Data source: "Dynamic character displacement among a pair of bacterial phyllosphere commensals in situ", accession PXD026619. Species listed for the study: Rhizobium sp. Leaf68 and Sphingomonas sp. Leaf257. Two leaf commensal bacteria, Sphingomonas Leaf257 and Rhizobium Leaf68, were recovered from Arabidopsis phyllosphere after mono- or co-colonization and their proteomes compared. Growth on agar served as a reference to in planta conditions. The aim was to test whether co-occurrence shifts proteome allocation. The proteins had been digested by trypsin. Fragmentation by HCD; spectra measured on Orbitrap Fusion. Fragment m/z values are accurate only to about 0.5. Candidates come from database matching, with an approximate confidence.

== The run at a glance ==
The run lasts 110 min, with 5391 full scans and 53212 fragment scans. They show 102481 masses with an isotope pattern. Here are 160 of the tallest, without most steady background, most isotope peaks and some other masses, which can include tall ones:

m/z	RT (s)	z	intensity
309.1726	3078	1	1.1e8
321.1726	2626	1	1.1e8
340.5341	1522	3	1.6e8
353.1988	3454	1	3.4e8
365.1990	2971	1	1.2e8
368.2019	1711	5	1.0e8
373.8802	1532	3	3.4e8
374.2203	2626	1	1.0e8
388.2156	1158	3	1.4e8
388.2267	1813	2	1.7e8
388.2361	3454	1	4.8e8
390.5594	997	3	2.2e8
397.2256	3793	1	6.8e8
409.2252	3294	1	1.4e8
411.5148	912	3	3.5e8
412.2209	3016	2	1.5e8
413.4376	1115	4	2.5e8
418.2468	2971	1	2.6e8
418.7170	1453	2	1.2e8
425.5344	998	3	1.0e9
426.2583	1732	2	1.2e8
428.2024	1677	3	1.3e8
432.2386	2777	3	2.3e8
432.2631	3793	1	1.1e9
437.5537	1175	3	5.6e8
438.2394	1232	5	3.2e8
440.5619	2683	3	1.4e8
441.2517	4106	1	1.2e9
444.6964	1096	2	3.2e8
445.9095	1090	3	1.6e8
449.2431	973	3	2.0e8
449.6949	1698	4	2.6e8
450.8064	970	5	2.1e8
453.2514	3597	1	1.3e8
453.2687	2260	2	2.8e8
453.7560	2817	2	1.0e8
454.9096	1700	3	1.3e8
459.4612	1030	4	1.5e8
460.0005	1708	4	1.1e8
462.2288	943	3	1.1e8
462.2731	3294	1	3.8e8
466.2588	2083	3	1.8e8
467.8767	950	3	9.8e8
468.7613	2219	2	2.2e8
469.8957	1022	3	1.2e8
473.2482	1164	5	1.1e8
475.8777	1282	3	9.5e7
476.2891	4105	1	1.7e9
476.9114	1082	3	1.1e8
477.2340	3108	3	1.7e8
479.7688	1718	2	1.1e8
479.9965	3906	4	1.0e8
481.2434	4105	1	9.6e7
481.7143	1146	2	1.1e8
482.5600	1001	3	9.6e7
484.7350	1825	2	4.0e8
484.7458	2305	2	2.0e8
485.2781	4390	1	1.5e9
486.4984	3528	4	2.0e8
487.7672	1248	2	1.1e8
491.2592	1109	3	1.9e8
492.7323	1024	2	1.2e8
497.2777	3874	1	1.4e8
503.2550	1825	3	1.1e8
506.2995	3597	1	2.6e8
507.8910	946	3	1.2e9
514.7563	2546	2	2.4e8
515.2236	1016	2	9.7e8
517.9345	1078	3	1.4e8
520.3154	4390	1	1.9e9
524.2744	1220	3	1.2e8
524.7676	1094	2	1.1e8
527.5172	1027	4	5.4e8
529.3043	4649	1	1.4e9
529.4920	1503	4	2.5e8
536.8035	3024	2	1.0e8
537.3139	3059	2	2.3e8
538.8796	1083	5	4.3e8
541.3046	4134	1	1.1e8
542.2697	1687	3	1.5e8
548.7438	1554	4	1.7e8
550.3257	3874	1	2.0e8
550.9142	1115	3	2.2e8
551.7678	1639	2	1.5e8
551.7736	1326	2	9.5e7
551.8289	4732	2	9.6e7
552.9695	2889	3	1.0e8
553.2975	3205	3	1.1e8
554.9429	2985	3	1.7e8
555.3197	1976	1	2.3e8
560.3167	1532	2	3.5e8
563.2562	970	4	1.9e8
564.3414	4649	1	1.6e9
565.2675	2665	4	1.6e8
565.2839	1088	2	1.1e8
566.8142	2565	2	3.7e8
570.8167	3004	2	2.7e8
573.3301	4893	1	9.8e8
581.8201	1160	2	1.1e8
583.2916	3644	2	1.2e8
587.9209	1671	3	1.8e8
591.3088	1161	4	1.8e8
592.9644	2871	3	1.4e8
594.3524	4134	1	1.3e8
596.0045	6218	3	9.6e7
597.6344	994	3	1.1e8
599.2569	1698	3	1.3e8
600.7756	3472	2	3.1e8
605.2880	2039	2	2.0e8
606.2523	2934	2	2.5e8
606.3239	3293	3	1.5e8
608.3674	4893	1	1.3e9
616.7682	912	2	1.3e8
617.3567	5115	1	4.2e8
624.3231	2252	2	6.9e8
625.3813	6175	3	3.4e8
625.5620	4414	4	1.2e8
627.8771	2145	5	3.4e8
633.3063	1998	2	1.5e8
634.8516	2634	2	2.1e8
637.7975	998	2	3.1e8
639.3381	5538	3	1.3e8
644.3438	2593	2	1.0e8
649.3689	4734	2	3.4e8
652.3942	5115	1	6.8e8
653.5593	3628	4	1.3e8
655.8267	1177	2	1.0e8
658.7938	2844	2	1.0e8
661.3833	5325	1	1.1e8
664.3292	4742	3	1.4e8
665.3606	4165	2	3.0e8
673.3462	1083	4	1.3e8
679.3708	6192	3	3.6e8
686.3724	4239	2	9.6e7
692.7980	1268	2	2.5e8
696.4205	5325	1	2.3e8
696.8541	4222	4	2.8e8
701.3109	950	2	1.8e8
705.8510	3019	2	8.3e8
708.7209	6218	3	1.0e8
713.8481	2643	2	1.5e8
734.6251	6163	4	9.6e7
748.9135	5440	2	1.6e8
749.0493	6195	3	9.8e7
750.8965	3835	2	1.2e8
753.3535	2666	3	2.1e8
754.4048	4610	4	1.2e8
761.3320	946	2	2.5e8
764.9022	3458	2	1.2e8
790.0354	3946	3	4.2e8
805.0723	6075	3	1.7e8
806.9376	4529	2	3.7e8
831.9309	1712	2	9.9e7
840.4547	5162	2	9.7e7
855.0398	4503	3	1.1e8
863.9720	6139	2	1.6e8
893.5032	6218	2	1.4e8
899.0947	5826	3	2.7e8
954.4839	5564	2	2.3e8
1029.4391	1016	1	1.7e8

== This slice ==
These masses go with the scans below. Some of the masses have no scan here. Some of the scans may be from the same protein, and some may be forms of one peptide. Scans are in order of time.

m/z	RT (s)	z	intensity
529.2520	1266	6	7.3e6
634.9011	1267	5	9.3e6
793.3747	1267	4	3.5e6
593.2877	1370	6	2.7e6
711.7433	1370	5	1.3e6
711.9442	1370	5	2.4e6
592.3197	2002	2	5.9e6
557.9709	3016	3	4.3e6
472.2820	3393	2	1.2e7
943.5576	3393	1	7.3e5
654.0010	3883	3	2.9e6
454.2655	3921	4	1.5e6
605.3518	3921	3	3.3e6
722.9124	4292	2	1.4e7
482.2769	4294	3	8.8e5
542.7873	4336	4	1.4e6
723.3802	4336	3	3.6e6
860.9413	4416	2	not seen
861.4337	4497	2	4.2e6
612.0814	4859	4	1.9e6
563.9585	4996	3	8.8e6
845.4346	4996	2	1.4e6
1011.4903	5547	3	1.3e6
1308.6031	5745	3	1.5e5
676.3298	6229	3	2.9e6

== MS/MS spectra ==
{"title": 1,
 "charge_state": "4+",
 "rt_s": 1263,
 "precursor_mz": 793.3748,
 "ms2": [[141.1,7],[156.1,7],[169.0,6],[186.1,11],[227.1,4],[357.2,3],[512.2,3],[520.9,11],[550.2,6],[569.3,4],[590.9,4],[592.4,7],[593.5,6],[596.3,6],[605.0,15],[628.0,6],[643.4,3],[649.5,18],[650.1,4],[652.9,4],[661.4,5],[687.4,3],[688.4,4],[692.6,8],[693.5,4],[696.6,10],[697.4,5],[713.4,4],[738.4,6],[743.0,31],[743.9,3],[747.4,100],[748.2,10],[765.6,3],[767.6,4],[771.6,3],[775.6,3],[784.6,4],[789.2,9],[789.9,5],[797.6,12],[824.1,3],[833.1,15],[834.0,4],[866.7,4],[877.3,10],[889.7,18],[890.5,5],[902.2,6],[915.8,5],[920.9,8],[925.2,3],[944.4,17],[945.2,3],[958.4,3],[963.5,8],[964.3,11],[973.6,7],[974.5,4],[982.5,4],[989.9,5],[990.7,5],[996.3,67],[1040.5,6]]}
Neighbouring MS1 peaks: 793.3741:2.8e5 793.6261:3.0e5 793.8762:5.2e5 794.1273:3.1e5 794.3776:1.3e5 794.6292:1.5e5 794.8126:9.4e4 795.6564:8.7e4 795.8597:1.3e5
Annotated peaks:
- y1, 156.1
- y2, 227.1
- y5, 550.2
- y13^2, 696.6
- y15^2, 797.6
- y16^2, 833.1
- y17^2, 889.7
- y18^2, 925.2
- y19^2, 973.6
- y19^3, 649.5
- y26^3, 877.3
- y28^3, 944.4
- y29^3, 963.5
- y30^3, 996.3
- b2, 186.1
Proposed peptide: ANPGSDSRPTAGNPALATTHAPEHQAAHGEAH (0.99)
From: NADH-quinone oxidoreductase subunit M (N4G62_05910, A0ABU5LPC0, Sphingomonas sanguinis)

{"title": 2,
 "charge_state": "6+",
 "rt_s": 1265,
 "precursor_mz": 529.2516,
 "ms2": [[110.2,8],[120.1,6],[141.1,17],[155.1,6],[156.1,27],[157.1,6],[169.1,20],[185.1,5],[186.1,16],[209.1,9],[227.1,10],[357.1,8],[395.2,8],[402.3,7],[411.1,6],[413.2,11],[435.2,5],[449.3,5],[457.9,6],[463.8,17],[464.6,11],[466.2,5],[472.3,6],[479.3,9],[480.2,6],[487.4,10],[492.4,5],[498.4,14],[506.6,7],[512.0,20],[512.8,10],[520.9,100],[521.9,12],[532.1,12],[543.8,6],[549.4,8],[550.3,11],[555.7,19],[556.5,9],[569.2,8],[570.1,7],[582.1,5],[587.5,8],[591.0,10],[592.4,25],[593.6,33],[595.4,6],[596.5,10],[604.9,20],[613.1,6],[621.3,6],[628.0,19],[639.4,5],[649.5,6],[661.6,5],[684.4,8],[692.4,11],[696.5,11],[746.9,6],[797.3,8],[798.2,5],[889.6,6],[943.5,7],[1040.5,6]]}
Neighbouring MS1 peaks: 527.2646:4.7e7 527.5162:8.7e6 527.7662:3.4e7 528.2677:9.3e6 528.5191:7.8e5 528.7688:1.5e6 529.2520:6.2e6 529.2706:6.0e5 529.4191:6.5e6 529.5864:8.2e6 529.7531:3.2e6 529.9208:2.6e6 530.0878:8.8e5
Same neutral mass as scan 1, in a different charge state and at about the same time. Shared peaks include scan 1's b2, y1, y2, y5, y13^2, y15^2 and y17^2.
Annotated peaks:
- y1, 156.1
- y2, 227.1
- y4, 413.2
- y5, 550.3
- y6, 621.3
- y7, 692.4
- y9^2, 479.3
- y10^2, 543.8
- y11^2, 592.4
- y12^2, 628.0
- y13^2, 696.5
- y14^2, 746.9
- y15^2, 797.3
- y16^3, 555.7
- y17^2, 889.6
- y17^3, 593.6
- b2, 186.1
- b10^2, 492.4
- b12^2, 556.5
- y2-18, 209.1
- y4-18, 395.2
- b2-17, 169.1
- imm. H, 110.2
Proposed peptide: ANPGSDSRPTAGNPALATTHAPEHQAAHGEAH (0.99)
From: NADH-quinone oxidoreductase subunit M (N4G62_05910, A0ABU5LPC0, Sphingomonas sanguinis)

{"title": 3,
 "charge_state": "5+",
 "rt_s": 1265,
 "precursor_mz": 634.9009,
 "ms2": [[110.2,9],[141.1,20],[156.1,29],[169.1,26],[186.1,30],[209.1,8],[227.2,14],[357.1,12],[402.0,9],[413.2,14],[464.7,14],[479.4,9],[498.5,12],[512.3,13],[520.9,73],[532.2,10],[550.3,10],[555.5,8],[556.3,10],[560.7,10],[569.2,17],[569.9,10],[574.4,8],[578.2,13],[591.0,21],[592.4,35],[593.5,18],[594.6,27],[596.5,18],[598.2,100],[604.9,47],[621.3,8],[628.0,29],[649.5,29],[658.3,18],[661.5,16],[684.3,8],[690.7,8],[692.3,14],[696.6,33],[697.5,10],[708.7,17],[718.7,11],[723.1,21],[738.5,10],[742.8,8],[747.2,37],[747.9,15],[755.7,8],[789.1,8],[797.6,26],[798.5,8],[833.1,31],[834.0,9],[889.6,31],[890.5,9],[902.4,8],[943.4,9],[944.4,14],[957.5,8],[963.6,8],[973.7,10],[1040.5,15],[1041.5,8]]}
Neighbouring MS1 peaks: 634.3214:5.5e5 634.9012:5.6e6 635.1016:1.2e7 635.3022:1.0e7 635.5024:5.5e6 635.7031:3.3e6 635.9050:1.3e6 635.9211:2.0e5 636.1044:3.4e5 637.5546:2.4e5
The same neutral mass as scan 1, at another charge and at about the same time. The peaks in common include that scan's y5, y13^2, y15^2, y16^2, y17^2, y19^2, y19^3 and y29^3.
Annotated peaks:
- y1, 156.1
- y2, 227.2
- y4, 413.2
- y5, 550.3
- y6, 621.3
- y7, 692.3
- y9, 957.5
- y9^2, 479.4
- y11^2, 592.4
- y12^2, 628.0
- y13^2, 696.6
- y14^2, 747.2
- y15^2, 797.6
- y16^2, 833.1
- y17^2, 889.6
- y19^2, 973.7
- y19^3, 649.5
- y29^3, 963.6
- b2, 186.1
- b12^2, 556.3
- y2-18, 209.1
- y5-18, 532.2
- b2-17, 169.1
- imm. H, 110.2
Proposed peptide: ANPGSDSRPTAGNPALATTHAPEHQAAHGEAH (0.99)
From: NADH-quinone oxidoreductase subunit M (N4G62_05910, A0ABU5LPC0, Sphingomonas sanguinis)

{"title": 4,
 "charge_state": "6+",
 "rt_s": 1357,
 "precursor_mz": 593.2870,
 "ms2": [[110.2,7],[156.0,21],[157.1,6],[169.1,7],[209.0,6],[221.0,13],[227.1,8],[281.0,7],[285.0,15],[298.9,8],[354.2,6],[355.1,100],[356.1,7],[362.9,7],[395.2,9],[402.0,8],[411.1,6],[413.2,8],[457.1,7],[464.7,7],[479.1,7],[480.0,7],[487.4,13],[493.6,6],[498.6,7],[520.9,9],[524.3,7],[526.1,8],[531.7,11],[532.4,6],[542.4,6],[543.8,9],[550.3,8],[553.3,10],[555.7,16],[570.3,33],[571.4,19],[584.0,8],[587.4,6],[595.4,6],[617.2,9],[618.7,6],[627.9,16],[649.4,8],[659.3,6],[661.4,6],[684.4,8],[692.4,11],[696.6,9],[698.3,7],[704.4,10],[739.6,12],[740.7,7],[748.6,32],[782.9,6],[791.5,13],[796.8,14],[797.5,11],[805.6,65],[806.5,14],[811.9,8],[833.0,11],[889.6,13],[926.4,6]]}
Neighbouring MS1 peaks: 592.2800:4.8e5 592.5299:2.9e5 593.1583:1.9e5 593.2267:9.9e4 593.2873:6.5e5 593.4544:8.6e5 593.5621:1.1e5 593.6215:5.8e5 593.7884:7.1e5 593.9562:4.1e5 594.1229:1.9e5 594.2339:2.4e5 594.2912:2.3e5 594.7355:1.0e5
Against scan 1, the neutral mass is about 384.21 Da heavier. Recurring here: scan 1's y1, y2, y5 and y16^2. Shifted by that mass: scan 1's b2 to 570.3 (b5 here).
Annotated peaks:
- y1, 156.0
- y2, 227.1
- y4, 413.2
- y5, 550.3
- y7, 692.4
- y10^2, 543.8
- y12^2, 627.9
- y16^2, 833.0
- y18^3, 617.2
- b5, 570.3
- b7^2, 362.9
- b9, 926.4
- b13^2, 684.4
- b15^2, 748.6
- b16^2, 805.6
- b24^3, 791.5
- y2-18, 209.0
- y4-18, 395.2
- y19^3 or b6-18, 649.4
- y17^2 or b18^2, 889.6
- imm. H, 110.2
Proposed peptide: IDRANPGSDSRPTAGNPALATTHAPEHQAAHGEAH (0.99)
From: NADH-quinone oxidoreductase subunit M (N4G62_05910, A0ABU5LPC0, Sphingomonas sanguinis)

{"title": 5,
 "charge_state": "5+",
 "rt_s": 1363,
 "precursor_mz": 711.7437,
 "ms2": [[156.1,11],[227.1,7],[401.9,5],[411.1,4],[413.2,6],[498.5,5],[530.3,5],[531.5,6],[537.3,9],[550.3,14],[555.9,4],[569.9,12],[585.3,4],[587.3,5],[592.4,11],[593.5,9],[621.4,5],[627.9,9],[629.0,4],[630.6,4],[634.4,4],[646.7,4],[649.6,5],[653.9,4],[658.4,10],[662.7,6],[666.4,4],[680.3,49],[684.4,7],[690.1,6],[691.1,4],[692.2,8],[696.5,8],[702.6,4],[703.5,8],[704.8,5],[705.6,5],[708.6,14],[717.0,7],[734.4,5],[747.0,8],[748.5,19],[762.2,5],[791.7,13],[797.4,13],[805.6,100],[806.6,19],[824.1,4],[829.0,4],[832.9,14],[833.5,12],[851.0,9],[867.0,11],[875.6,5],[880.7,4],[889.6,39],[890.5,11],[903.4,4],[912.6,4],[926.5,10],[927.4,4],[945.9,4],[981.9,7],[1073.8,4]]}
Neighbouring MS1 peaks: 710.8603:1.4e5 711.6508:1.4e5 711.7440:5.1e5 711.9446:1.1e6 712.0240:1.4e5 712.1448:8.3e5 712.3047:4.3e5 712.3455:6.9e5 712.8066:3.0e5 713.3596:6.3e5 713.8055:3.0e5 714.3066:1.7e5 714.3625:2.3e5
Same neutral mass as scan 4, at another charge and at about the same time. Shared peaks include that scan's b24^3, y1, y2, y4, y5, y7, y12^2 and y16^2.
Annotated peaks:
- y1, 156.1
- y2, 227.1
- y4, 413.2
- y5, 550.3
- y6, 621.4
- y7, 692.2
- y11^2, 592.4
- y12^2, 627.9
- y14^2, 747.0
- y15^2, 797.4
- y16^2, 832.9
- b9, 926.5
- b11^2, 585.3
- b13^2, 684.4
- b15^2, 748.5
- b16^2, 805.6
- b17^3, 569.9
- b19^2, 945.9
- b24^3, 791.7
- b26^3, 867.0
- y13^2 or a7, 696.5
- y17^2 or b18^2, 889.6
- b9+i, 927.4
Proposed peptide: IDRANPGSDSRPTAGNPALATTHAPEHQAAHGEAH (0.99)
From: NADH-quinone oxidoreductase subunit M (N4G62_05910, A0ABU5LPC0, Sphingomonas sanguinis)

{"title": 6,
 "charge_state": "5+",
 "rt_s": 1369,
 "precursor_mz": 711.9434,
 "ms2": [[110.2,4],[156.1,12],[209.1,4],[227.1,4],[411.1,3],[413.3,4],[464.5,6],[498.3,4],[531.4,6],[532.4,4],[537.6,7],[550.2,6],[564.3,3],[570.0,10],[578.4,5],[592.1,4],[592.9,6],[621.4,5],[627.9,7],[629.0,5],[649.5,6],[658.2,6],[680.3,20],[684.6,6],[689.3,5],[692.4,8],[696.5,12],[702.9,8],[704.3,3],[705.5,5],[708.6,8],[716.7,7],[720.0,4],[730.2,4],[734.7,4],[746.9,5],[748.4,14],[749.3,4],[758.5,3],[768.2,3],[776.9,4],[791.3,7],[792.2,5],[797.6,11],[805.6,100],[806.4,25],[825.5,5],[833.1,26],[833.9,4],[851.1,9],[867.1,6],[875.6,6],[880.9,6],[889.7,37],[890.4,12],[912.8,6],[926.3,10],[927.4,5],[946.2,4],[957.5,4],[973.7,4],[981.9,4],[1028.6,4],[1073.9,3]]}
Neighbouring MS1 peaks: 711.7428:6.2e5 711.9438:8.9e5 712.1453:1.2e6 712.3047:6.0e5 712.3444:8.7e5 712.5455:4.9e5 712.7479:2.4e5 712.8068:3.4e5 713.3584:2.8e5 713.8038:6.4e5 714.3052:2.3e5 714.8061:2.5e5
Annotated peaks:
- y1, 156.1
- y2, 227.1
- y4, 413.3
- y5, 550.2
- y6, 621.4
- y7, 692.4
- y9, 957.5
- y13^2, 696.5
- y15^2, 797.6
- y16^2, 833.1
- b9, 926.3
- b15^2, 748.4
- b16^2, 805.6
- b5 or b17^3, 570.0
- y17^2 or b18^2, 889.7
- b9+i, 927.4
Proposed peptide: IDRANPGSDSRPTAGNPALATTHAPEHQAAHGEAH selected as M+1 (0.90); else IDRANPGSDSRPTAGN(deam)PALATTHAPEHQAAHGEAH (0.05)
From: NADH-quinone oxidoreductase subunit M (N4G62_05910, A0ABU5LPC0, Sphingomonas sanguinis)

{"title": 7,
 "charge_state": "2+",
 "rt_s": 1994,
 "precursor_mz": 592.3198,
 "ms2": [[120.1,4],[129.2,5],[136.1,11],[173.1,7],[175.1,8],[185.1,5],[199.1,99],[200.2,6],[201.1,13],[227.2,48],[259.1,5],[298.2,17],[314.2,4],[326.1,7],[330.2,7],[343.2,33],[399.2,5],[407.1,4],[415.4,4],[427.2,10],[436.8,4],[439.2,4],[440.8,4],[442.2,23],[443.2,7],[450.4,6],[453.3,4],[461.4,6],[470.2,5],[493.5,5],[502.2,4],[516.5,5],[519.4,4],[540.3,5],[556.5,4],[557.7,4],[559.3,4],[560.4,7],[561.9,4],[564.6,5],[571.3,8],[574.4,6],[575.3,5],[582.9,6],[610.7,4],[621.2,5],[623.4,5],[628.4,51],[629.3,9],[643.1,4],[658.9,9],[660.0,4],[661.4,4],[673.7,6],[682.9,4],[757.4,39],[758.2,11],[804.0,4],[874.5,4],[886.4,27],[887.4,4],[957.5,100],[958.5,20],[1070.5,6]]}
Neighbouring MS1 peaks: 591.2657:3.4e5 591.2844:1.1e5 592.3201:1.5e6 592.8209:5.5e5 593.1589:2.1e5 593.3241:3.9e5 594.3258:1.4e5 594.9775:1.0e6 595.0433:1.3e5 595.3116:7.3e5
Annotated peaks:
- y1, 175.1
- y3, 343.2
- y4, 442.2
- y5, 571.3
- y6, 628.4
- y7, 757.4
- y8, 886.4
- y9, 957.5
- y10, 1070.5
- b2, 227.2
- b3, 298.2
- b4, 427.2
- y3-17, 326.1
- a2, 199.1
- a4, 399.2
- y4+i, 443.2
- y6+i, 629.3
- y7+i, 758.2
- y8+i, 887.4
- y9+i, 958.5
Proposed peptide: IIAEEGEVPAR (0.99)
From: DUF2497 domain-containing protein (N4G62_18235, A0ABU5LW56, Sphingomonas sanguinis)

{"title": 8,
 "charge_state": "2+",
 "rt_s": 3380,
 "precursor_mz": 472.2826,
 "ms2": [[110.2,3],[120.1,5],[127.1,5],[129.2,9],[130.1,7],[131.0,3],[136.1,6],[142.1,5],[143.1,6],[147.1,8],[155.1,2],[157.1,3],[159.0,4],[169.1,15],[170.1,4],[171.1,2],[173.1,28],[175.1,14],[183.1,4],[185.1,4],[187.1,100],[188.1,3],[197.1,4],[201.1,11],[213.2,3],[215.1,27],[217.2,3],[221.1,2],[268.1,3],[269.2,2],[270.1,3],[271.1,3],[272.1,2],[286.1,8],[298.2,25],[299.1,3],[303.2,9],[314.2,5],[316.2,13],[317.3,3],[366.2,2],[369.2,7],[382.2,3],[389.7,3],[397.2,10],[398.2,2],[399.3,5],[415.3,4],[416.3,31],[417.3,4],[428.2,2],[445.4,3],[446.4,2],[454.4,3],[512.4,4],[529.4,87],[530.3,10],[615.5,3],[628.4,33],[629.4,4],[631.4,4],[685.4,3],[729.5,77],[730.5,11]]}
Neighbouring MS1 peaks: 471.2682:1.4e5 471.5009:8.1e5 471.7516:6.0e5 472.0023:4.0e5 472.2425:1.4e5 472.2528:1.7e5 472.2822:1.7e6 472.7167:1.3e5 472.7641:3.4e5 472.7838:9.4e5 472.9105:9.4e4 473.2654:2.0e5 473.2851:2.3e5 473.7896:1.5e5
Annotated peaks:
- y1, 175.1
- y2, 303.2
- y3, 416.3
- y4, 529.4
- y5, 628.4
- y6, 729.5
- b2, 215.1
- b3, 316.2
- b4, 415.3
- y1-18, 157.1
- y2-17, 286.1
- y3-17, 399.3
- y4-17, 512.4
- b2-18, 197.1
- b3-18, 298.2
- b4-18, 397.2
- a2, 187.1
- b4-18+i, 398.2
- y3+i, 417.3
- y4+i, 530.3
- y5+i, 629.4
- y6+i, 730.5
Proposed peptide: DVTVLLQR (0.99)
From: NADH-quinone oxidoreductase subunit M (N4G62_05910, A0ABU5LPC0, Sphingomonas sanguinis)

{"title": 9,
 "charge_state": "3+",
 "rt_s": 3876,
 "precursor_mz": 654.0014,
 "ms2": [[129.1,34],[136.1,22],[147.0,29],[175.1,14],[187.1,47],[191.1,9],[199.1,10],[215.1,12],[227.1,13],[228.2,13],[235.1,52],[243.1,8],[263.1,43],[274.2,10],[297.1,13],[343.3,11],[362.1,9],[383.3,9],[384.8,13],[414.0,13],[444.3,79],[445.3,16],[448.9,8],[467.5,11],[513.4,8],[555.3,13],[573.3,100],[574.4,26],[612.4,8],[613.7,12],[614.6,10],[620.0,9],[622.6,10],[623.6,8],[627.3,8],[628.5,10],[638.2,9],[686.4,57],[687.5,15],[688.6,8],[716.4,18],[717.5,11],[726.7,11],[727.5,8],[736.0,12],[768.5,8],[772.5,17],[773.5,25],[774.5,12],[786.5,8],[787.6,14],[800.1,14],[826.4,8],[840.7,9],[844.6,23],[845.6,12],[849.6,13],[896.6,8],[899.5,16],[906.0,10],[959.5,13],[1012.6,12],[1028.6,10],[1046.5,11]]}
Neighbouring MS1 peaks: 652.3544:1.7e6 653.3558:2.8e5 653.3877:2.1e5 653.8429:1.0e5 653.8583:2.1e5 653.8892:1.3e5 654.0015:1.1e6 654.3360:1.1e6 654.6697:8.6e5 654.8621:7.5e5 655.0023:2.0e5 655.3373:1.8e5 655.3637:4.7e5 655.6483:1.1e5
Annotated peaks:
- y1, 175.1
- y2, 274.2
- y4, 444.3
- y5, 573.3
- y6, 686.4
- y8, 844.6
- y9, 959.5
- y10, 1046.5
- y14^2, 736.0
- y15^2, 800.1
- y16^2, 849.6
- b2, 263.1
- b3, 362.1
- b6, 716.4
- y5-18, 555.3
- y8-18, 826.4
- y10-18, 1028.6
- b8-18, 896.6
- b8-18^2, 448.9
- a2, 235.1
- y7 or b15^2, 787.6
- y4+i, 445.3
- b6+i, 717.5
- y8+i, 845.6
Proposed peptide: MMVKPEPTSDGTLEGLVR (0.99)
From: DUF2497 domain-containing protein (N4G62_18235, A0ABU5LW56, Sphingomonas sanguinis)

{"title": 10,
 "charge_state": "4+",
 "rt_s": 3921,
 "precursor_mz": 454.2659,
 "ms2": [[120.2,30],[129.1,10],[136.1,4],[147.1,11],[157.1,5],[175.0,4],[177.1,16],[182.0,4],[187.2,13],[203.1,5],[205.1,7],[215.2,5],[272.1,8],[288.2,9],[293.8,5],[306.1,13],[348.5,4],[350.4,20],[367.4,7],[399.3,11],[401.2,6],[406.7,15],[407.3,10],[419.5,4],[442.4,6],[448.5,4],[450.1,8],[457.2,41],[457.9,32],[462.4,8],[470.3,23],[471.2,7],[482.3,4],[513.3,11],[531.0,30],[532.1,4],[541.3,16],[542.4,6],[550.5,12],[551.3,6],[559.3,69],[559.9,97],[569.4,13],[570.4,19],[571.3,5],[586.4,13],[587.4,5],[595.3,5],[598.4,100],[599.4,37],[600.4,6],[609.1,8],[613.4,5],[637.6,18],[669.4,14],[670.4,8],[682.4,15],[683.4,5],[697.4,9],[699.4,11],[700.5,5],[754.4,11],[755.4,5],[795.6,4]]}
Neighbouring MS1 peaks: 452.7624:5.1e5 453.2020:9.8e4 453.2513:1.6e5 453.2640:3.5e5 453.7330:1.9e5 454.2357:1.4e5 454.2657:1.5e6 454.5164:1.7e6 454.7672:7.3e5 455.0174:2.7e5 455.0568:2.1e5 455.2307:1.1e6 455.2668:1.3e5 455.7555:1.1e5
Annotated peaks:
- y2, 272.1
- y5, 586.4
- y5^2, 293.8
- y6, 699.4
- y6^2, 350.4
- y8^2, 457.2
- y9^2, 531.0
- y10^2, 559.3
- y11^2, 609.1
- y12^2, 637.6
- b3, 399.3
- b4, 470.3
- b5, 541.3
- b6, 598.4
- b7, 697.4
- b8, 754.4
- y4-17, 482.3
- y5-17, 569.4
- y6-17, 682.4
- y7-17, 795.6
- a1, 129.1
- a5, 513.3
- a6, 570.4
- precursor-18^4, 450.1
- imm. F, 120.2
- b4+i, 471.2
- b5+i, 542.4
- y5+i, 587.4
- b6+i, 599.4
- y6-17+i, 683.4
- y6+i, 700.5
- b8+i, 755.4
Proposed peptide: RLEAAGVGFTIISARPR (0.99)
From: Hydrolase Cof (NS258_01760, A0A147JCG2, Sphingomonas sanguinis)

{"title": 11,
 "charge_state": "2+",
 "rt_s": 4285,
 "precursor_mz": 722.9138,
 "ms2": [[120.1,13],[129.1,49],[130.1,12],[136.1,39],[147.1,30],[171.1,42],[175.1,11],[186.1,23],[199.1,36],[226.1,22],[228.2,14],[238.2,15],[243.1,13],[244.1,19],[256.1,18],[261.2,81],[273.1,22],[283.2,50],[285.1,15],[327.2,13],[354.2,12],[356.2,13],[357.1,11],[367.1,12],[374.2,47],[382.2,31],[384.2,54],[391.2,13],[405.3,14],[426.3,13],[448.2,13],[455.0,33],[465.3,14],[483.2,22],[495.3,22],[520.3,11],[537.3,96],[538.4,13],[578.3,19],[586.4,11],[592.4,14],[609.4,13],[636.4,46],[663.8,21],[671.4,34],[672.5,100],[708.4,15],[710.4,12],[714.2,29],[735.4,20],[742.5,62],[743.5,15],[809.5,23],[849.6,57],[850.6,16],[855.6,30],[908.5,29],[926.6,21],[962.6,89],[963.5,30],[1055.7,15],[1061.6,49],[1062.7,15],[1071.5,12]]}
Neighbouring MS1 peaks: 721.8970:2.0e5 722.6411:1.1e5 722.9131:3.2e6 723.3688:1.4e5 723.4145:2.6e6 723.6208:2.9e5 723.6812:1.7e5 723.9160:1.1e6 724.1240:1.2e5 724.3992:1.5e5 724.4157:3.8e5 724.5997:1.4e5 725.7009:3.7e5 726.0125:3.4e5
Annotated peaks:
- y1, 147.1
- y2, 261.2
- y3, 374.2
- y4, 537.3
- y5, 636.4
- y6, 735.4
- y7, 849.6
- y8, 962.6
- y9, 1061.6
- y12^2, 672.5
- b2, 199.1
- b3, 256.1
- b4, 384.2
- b5, 483.2
- b7, 710.4
- b8, 809.5
- b9, 908.5
- b10, 1071.5
- y1-18, 129.1
- y2-18, 243.1
- y2-17, 244.1
- y4-17, 520.3
- b3-18, 238.2
- b4-17, 367.1
- b5-18, 465.3
- b6-18, 578.3
- a2, 171.1
- a3, 228.2
- a4 or y3-18, 356.2
- precursor-18^2, 714.2
- imm. Y, 136.1
- y4+i, 538.4
- y7+i, 850.6
- y8+i, 963.5
- y9+i, 1062.7
Proposed peptide: TPGQVLNVVYLNK (0.99)
From: Ferritin-like domain-containing protein (HKX05_14145, A0A7Y7URZ3, Sphingomonas sanguinis)

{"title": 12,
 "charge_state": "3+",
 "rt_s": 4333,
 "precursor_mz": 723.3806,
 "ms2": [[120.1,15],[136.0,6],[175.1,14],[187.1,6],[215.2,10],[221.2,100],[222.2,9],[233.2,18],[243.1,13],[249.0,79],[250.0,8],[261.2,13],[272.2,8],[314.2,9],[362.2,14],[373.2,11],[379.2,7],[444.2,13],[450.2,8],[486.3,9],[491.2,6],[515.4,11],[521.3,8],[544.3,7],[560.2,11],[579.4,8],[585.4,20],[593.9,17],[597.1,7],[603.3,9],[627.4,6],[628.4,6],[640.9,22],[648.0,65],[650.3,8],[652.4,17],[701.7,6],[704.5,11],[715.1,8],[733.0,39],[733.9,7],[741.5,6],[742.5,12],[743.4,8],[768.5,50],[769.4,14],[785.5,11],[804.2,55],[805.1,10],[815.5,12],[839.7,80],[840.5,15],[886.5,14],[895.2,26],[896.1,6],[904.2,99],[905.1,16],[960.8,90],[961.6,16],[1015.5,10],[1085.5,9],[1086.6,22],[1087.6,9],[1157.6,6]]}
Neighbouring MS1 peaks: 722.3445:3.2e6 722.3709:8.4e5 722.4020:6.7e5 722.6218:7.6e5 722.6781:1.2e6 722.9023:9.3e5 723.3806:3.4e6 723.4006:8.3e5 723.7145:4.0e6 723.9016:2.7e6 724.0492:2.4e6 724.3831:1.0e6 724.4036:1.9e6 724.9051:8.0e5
Annotated peaks:
- y1, 175.1
- y4, 444.2
- y5, 515.4
- y6, 652.4
- y7, 815.5
- y8, 886.5
- y9, 1015.5
- y10, 1086.6
- y11, 1157.6
- y11^2, 579.4
- y12^2, 648.0
- y14^2, 733.0
- y15^2, 768.5
- y16^2, 804.2
- y17^2, 839.7
- y17^3, 560.2
- y18^2, 904.2
- y18^3, 603.3
- y19^2, 960.8
- y19^3, 640.9
- b2, 249.0
- b3, 362.2
- b4, 491.2
- y18-18^2, 895.2
- a2, 221.2
- y13^2 or b7, 704.5
- imm. F, 120.1
- imm. Y, 136.0
- y10+i, 1087.6
Proposed peptide: TFIEAAAGIHAAEAYHAGLVR (0.99)
From: Ferritin-like domain-containing protein (HKX05_14145, A0A7Y7URZ3, Sphingomonas sanguinis)

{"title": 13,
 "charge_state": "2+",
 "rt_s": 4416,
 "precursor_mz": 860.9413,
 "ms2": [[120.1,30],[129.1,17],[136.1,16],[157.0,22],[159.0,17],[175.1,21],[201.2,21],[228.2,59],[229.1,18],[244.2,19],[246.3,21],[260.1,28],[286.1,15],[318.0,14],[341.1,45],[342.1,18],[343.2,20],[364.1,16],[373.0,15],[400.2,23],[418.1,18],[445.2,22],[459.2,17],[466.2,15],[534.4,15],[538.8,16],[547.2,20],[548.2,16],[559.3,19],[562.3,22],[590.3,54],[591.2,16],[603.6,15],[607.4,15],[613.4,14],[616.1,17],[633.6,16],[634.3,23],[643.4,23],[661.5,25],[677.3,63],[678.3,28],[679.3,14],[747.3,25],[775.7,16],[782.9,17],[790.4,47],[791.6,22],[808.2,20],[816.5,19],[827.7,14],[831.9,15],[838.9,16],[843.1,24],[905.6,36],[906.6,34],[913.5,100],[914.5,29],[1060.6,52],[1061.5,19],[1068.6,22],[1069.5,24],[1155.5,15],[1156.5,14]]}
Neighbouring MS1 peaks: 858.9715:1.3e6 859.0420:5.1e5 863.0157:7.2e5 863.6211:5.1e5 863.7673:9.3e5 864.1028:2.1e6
Annotated peaks:
- y1, 175.1
- y4, 445.2
- y5, 559.3
- y8, 816.5
- y9, 913.5
- y10, 1060.6
- b4, 343.2
- b5, 400.2
- b10, 905.6
- b8-18, 643.4
- b8 or y13^2, 661.5
- imm. F, 120.1
- y9+i, 914.5
- y10+i, 1061.5
Proposed peptide: AAVTGGGFFPSGLNGNVR (0.90)
From: Ferritin-like domain-containing protein (HKX05_14145, A0A7Y7URZ3, Sphingomonas sanguinis)

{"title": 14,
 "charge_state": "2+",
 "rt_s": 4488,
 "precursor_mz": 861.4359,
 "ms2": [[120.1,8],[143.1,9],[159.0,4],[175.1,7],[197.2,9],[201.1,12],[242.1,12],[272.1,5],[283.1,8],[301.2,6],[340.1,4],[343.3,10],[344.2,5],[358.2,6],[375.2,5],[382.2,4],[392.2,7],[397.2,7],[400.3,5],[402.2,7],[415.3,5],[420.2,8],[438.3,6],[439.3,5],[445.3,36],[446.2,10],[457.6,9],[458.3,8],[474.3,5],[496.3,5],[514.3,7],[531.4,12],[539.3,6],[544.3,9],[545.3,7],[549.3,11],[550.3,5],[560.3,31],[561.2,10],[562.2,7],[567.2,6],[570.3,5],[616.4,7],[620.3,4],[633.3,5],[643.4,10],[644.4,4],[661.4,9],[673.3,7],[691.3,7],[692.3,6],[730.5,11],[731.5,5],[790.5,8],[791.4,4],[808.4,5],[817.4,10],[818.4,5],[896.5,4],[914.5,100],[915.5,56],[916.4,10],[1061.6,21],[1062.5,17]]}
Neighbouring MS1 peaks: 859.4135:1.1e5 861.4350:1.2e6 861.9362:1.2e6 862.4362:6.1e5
Compared with scan 13, the neutral mass is about 0.99 Da heavier. Shared peaks include scan 13's b4, b5, y1 and y4.
Annotated peaks:
- y1, 175.1
- y4, 445.3
- y5, 560.3
- y6, 673.3
- y7, 730.5
- y8, 817.4
- y9, 914.5
- y10, 1061.6
- y10^2, 531.4
- b2, 143.1
- b3, 242.1
- b4, 343.3
- b5, 400.3
- b7, 514.3
- b8, 661.4
- b9, 808.4
- y9-18, 896.5
- b5-18, 382.2
- b7-18, 496.3
- b8-18, 643.4
- y16^2 or b9-18, 790.5
- imm. F, 120.1
- y4+i, 446.2
- y5+i, 561.2
- b8-18+i, 644.4
- y7+i, 731.5
- y8+i, 818.4
- y9+i, 915.5
- y10+i, 1062.5
Proposed peptide: AAVTGGGFFPSGLN(deam)GNVR (0.95)
From: Ferritin-like domain-containing protein (HKX05_14145, A0A7Y7URZ3, Sphingomonas sanguinis)

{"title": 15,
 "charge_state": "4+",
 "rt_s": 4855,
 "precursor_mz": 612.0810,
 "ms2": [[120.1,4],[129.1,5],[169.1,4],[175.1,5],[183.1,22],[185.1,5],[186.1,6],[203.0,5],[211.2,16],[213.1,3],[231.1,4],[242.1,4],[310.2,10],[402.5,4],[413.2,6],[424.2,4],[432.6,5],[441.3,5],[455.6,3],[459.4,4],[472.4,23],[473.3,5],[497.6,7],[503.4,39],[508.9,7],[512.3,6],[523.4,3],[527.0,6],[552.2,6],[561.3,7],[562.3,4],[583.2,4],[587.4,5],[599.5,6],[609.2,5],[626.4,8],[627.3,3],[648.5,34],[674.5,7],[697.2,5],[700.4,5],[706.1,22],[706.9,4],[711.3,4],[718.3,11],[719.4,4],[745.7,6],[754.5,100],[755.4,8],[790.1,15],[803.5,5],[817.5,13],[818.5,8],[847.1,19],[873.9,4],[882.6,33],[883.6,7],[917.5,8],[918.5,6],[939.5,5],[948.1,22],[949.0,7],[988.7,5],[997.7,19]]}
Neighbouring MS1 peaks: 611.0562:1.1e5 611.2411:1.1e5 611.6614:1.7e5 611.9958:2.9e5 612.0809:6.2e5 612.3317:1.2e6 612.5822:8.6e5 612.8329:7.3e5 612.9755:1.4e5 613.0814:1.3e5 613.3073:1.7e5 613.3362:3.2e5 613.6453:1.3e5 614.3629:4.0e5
Annotated peaks:
- y1, 175.1
- y3, 413.2
- y4, 512.3
- y11^2, 648.5
- y12^2, 706.1
- y13^2, 754.5
- y13^3, 503.4
- y14^2, 790.1
- y15^2, 847.1
- y16^2, 882.6
- y17^2, 948.1
- y18^2, 997.7
- b2, 129.1
- b3, 242.1
- b16^2, 803.5
Proposed peptide: AGLPIVMANAPDAVREQISVHTR (0.99)
From: Hydrolase Cof (NS258_01760, A0A147JCG2, Sphingomonas sanguinis)

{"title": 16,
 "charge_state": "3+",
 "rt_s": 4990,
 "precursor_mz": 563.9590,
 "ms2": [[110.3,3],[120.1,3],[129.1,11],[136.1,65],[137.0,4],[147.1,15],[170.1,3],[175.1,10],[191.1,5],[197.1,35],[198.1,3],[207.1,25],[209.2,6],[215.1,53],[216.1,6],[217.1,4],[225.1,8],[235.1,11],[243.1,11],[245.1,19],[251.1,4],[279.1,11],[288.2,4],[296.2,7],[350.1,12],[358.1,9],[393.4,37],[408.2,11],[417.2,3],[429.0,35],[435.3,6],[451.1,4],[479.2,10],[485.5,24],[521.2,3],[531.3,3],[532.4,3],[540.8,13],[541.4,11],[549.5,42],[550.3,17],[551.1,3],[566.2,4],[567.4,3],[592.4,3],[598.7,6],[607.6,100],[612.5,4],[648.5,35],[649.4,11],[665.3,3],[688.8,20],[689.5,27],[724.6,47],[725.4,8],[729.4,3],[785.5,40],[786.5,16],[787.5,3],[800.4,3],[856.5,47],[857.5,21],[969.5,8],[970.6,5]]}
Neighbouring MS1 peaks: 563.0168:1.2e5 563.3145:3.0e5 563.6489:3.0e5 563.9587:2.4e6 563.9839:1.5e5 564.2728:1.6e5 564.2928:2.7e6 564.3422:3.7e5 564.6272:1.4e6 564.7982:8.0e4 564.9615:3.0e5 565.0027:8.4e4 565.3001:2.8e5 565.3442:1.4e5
Annotated peaks:
- y1, 175.1
- y2, 288.2
- y3, 435.3
- y4, 549.5
- y5, 648.5
- y6, 785.5
- y6^2, 393.4
- y7, 856.5
- y7^2, 429.0
- y8, 969.5
- y8^2, 485.5
- y10^2, 607.6
- y11^2, 688.8
- y12^2, 724.6
- b2, 243.1
- b5, 592.4
- y4-18, 531.3
- y4-17, 532.4
- b2-18, 225.1
- b3-18, 296.2
- a2, 215.1
- imm. H, 110.3
- imm. F, 120.1
- imm. Y, 136.1
- y5+i, 649.4
- y6+i, 786.5
- y7+i, 857.5
- y8+i, 970.6
Proposed peptide: EIAYDEIAHVNFLR (0.99)
From: a variant or close relative of Ferritin-like domain-containing protein (HKX05_14145, A0A7Y7URZ3, Sphingomonas sanguinis)

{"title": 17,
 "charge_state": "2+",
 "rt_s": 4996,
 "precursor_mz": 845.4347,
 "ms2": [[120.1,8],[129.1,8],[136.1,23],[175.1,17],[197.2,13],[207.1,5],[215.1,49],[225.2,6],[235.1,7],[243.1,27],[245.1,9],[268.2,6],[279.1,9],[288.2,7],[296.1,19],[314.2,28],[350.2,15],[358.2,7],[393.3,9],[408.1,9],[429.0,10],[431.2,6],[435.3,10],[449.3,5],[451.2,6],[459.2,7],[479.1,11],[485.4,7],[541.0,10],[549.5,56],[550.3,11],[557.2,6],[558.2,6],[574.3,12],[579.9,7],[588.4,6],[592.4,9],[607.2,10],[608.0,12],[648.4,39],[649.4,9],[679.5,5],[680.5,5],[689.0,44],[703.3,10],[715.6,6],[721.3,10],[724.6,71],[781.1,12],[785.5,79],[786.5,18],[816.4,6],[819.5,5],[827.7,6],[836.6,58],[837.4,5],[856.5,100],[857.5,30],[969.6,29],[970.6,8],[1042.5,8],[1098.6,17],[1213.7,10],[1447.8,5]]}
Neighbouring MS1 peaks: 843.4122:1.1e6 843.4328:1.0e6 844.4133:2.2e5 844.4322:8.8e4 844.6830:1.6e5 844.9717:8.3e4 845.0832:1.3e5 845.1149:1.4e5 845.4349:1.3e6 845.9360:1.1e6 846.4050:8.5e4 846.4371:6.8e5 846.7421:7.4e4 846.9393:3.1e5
Same neutral mass as scan 16, at another charge and at about the same time. Recurring here: scan 16's y6, y7, y7^2, y8, y8^2, y10^2, y11^2 and y12^2.
Annotated peaks:
- y1, 175.1
- y2, 288.2
- y3, 435.3
- y4, 549.5
- y5, 648.4
- y6, 785.5
- y7, 856.5
- y7^2, 429.0
- y8, 969.6
- y8^2, 485.4
- y9, 1098.6
- y10, 1213.7
- y10^2, 607.2
- y11^2, 689.0
- y12, 1447.8
- y12^2, 724.6
- y13^2, 781.1
- b2, 243.1
- b3, 314.2
- b5, 592.4
- b6, 721.3
- b9, 1042.5
- y9-18^2, 541.0
- y12-18^2, 715.6
- b2-18, 225.2
- b3-18, 296.1
- b4-18, 459.2
- b5-18, 574.3
- b6-18, 703.3
- b7-18, 816.4
- a2, 215.1
- a4, 449.3
- precursor-18^2, 836.6
- imm. F, 120.1
- imm. Y, 136.1
- y4+i, 550.3
- y5+i, 649.4
- y6+i, 786.5
- y7+i, 857.5
- y8+i, 970.6
Proposed peptide: EIAYDEIAHVNFLR (0.99)
From: a variant or close relative of Ferritin-like domain-containing protein (HKX05_14145, A0A7Y7URZ3, Sphingomonas sanguinis)

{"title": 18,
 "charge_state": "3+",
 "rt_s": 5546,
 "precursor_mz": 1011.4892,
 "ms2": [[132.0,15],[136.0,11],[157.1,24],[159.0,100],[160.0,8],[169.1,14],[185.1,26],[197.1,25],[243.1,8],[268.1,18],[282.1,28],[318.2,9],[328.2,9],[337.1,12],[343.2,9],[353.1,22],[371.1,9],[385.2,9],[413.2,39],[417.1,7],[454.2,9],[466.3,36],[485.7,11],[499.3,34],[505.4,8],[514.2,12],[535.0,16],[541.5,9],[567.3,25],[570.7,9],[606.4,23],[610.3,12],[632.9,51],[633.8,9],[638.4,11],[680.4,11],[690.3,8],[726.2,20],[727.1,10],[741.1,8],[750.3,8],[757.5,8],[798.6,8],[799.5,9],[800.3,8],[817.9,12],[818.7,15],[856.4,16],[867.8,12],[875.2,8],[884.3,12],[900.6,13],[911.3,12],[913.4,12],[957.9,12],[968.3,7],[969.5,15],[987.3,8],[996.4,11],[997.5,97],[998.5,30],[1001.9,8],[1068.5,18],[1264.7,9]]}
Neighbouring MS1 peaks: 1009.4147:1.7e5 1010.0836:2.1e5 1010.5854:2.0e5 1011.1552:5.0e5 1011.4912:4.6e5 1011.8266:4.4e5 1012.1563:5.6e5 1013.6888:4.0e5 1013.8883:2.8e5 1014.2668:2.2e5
Annotated peaks: no assignments
Proposed peptide: not identified

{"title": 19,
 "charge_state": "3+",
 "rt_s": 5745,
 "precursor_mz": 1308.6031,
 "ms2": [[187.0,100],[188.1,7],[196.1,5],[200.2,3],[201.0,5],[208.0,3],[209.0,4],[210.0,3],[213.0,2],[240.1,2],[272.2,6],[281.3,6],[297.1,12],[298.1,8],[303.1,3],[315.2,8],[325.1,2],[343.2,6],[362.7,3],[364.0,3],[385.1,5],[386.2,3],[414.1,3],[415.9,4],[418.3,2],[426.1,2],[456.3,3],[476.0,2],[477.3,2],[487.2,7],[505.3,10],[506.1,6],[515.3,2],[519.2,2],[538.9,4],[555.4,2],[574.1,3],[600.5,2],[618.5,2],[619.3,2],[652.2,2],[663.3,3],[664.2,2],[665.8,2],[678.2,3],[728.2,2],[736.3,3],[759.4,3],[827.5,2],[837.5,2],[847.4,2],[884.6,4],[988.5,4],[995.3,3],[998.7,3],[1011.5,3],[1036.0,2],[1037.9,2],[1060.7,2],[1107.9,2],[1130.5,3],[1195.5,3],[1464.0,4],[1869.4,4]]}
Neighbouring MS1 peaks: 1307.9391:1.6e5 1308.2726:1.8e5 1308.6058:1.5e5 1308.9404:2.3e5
Annotated peaks: no assignments
Proposed peptide: no confident match

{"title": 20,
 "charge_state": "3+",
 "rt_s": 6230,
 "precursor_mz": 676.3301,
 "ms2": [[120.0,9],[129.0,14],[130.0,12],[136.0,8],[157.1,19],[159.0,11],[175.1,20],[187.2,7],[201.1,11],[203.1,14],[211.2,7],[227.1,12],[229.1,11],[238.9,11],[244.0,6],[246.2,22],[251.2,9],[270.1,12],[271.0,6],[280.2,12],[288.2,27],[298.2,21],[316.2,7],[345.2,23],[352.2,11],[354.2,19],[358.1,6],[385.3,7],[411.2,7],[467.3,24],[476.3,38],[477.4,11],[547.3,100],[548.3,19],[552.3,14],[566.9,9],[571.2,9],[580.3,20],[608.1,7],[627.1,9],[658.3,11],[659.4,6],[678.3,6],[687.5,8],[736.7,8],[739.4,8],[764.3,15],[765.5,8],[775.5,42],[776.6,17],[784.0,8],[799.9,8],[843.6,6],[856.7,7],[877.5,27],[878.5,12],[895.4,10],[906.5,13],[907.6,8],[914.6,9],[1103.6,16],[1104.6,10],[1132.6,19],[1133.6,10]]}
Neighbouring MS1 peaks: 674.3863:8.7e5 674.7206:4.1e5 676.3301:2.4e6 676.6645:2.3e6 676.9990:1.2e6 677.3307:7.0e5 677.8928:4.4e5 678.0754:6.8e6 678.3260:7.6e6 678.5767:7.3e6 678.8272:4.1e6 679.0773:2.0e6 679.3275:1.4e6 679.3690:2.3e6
Annotated peaks:
- y1, 175.1
- y2, 246.2
- y3, 345.2
- y4, 476.3
- y5, 547.3
- y7, 775.5
- y8, 906.5
- y10, 1132.6
- y10^2, 566.9
- y14^2, 799.9
- y15^2, 856.7
- b2, 316.2
- b7, 895.4
- b10^2, 627.1
- y2-17, 229.1
- y6-18, 658.3
- b2-18, 298.2
- b3-18, 411.2
- b6-18, 764.3
- b7-18, 877.5
- b9-18, 1103.6
- b9-18^2, 552.3
- a2, 288.2
- imm. W, 159.0
- y4+i, 477.4
- y5+i, 548.3
- b6-18+i, 765.5
- b7-18+i, 878.5
- y8+i, 907.6
- b9-18+i, 1104.6
- y10+i, 1133.6
Proposed peptide: EWLDTHLPEMVEAMVAR (0.99)
From: DUF2497 domain-containing protein (N4G62_18235, A0ABU5LW56, Sphingomonas sanguinis)

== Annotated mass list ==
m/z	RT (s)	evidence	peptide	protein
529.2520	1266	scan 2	ANPGSDSRPTAGNPALATTHAPEHQAAHGEAH	NADH-quinone oxidoreductase subunit M (A0ABU5LPC0)
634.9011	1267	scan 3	ANPGSDSRPTAGNPALATTHAPEHQAAHGEAH	NADH-quinone oxidoreductase subunit M (A0ABU5LPC0)
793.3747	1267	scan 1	ANPGSDSRPTAGNPALATTHAPEHQAAHGEAH	NADH-quinone oxidoreductase subunit M (A0ABU5LPC0)
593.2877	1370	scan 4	IDRANPGSDSRPTAGNPALATTHAPEHQAAHGEAH	NADH-quinone oxidoreductase subunit M (A0ABU5LPC0)
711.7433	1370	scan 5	IDRANPGSDSRPTAGNPALATTHAPEHQAAHGEAH	NADH-quinone oxidoreductase subunit M (A0ABU5LPC0)
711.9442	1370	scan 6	IDRANPGSDSRPTAGNPALATTHAPEHQAAHGEAH selected as M+1	NADH-quinone oxidoreductase subunit M (A0ABU5LPC0)
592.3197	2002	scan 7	IIAEEGEVPAR	DUF2497 domain-containing protein (A0ABU5LW56)
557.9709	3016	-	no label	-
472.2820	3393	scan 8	DVTVLLQR	NADH-quinone oxidoreductase subunit M (A0ABU5LPC0)
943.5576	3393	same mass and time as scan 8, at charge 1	DVTVLLQR	NADH-quinone oxidoreductase subunit M (A0ABU5LPC0)
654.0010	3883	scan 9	MMVKPEPTSDGTLEGLVR	DUF2497 domain-containing protein (A0ABU5LW56)
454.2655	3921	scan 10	RLEAAGVGFTIISARPR	Hydrolase Cof (A0A147JCG2)
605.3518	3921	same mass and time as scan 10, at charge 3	RLEAAGVGFTIISARPR	Hydrolase Cof (A0A147JCG2)
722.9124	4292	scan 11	TPGQVLNVVYLNK	Ferritin-like domain-containing protein (A0A7Y7URZ3)
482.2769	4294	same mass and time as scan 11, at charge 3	TPGQVLNVVYLNK	Ferritin-like domain-containing protein (A0A7Y7URZ3)
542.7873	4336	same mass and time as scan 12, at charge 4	TFIEAAAGIHAAEAYHAGLVR	Ferritin-like domain-containing protein (A0A7Y7URZ3)
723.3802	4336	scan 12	TFIEAAAGIHAAEAYHAGLVR	Ferritin-like domain-containing protein (A0A7Y7URZ3)
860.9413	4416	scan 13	AAVTGGGFFPSGLNGNVR	Ferritin-like domain-containing protein (A0A7Y7URZ3)
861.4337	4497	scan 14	AAVTGGGFFPSGLN(deam)GNVR	Ferritin-like domain-containing protein (A0A7Y7URZ3)
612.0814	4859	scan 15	AGLPIVMANAPDAVREQISVHTR	Hydrolase Cof (A0A147JCG2)
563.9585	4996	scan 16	EIAYDEIAHVNFLR	a variant or close relative of Ferritin-like domain-containing protein (A0A7Y7URZ3)
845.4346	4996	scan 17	EIAYDEIAHVNFLR	a variant or close relative of Ferritin-like domain-containing protein (A0A7Y7URZ3)
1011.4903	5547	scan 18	no label	-
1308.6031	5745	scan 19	no label	-
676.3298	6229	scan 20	EWLDTHLPEMVEAMVAR	DUF2497 domain-containing protein (A0ABU5LW56)

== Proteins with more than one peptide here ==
- Scans 1, 2, 3, 4, 5, 6 and 8: 3 peptides of NADH-quinone oxidoreductase subunit M (N4G62_05910, A0ABU5LPC0, Sphingomonas sanguinis). These scans cover residues 474-516 of its 516 residues.
- Scans 7, 9 and 20: 3 peptides of DUF2497 domain-containing protein (N4G62_18235, A0ABU5LW56, Sphingomonas sanguinis). These scans cover residues 20-30, 136-153 and 162-178 of its 188 residues.
- Scans 10 and 15: 2 peptides of Hydrolase Cof (NS258_01760, A0A147JCG2, Sphingomonas sanguinis). These scans cover residues 33-49 and 228-250 of its 273 residues.
- Scans 11, 12, 13, 14, 16 and 17: 4 peptides of Ferritin-like domain-containing protein (HKX05_14145, A0A7Y7URZ3, Sphingomonas sanguinis) or of its close relatives.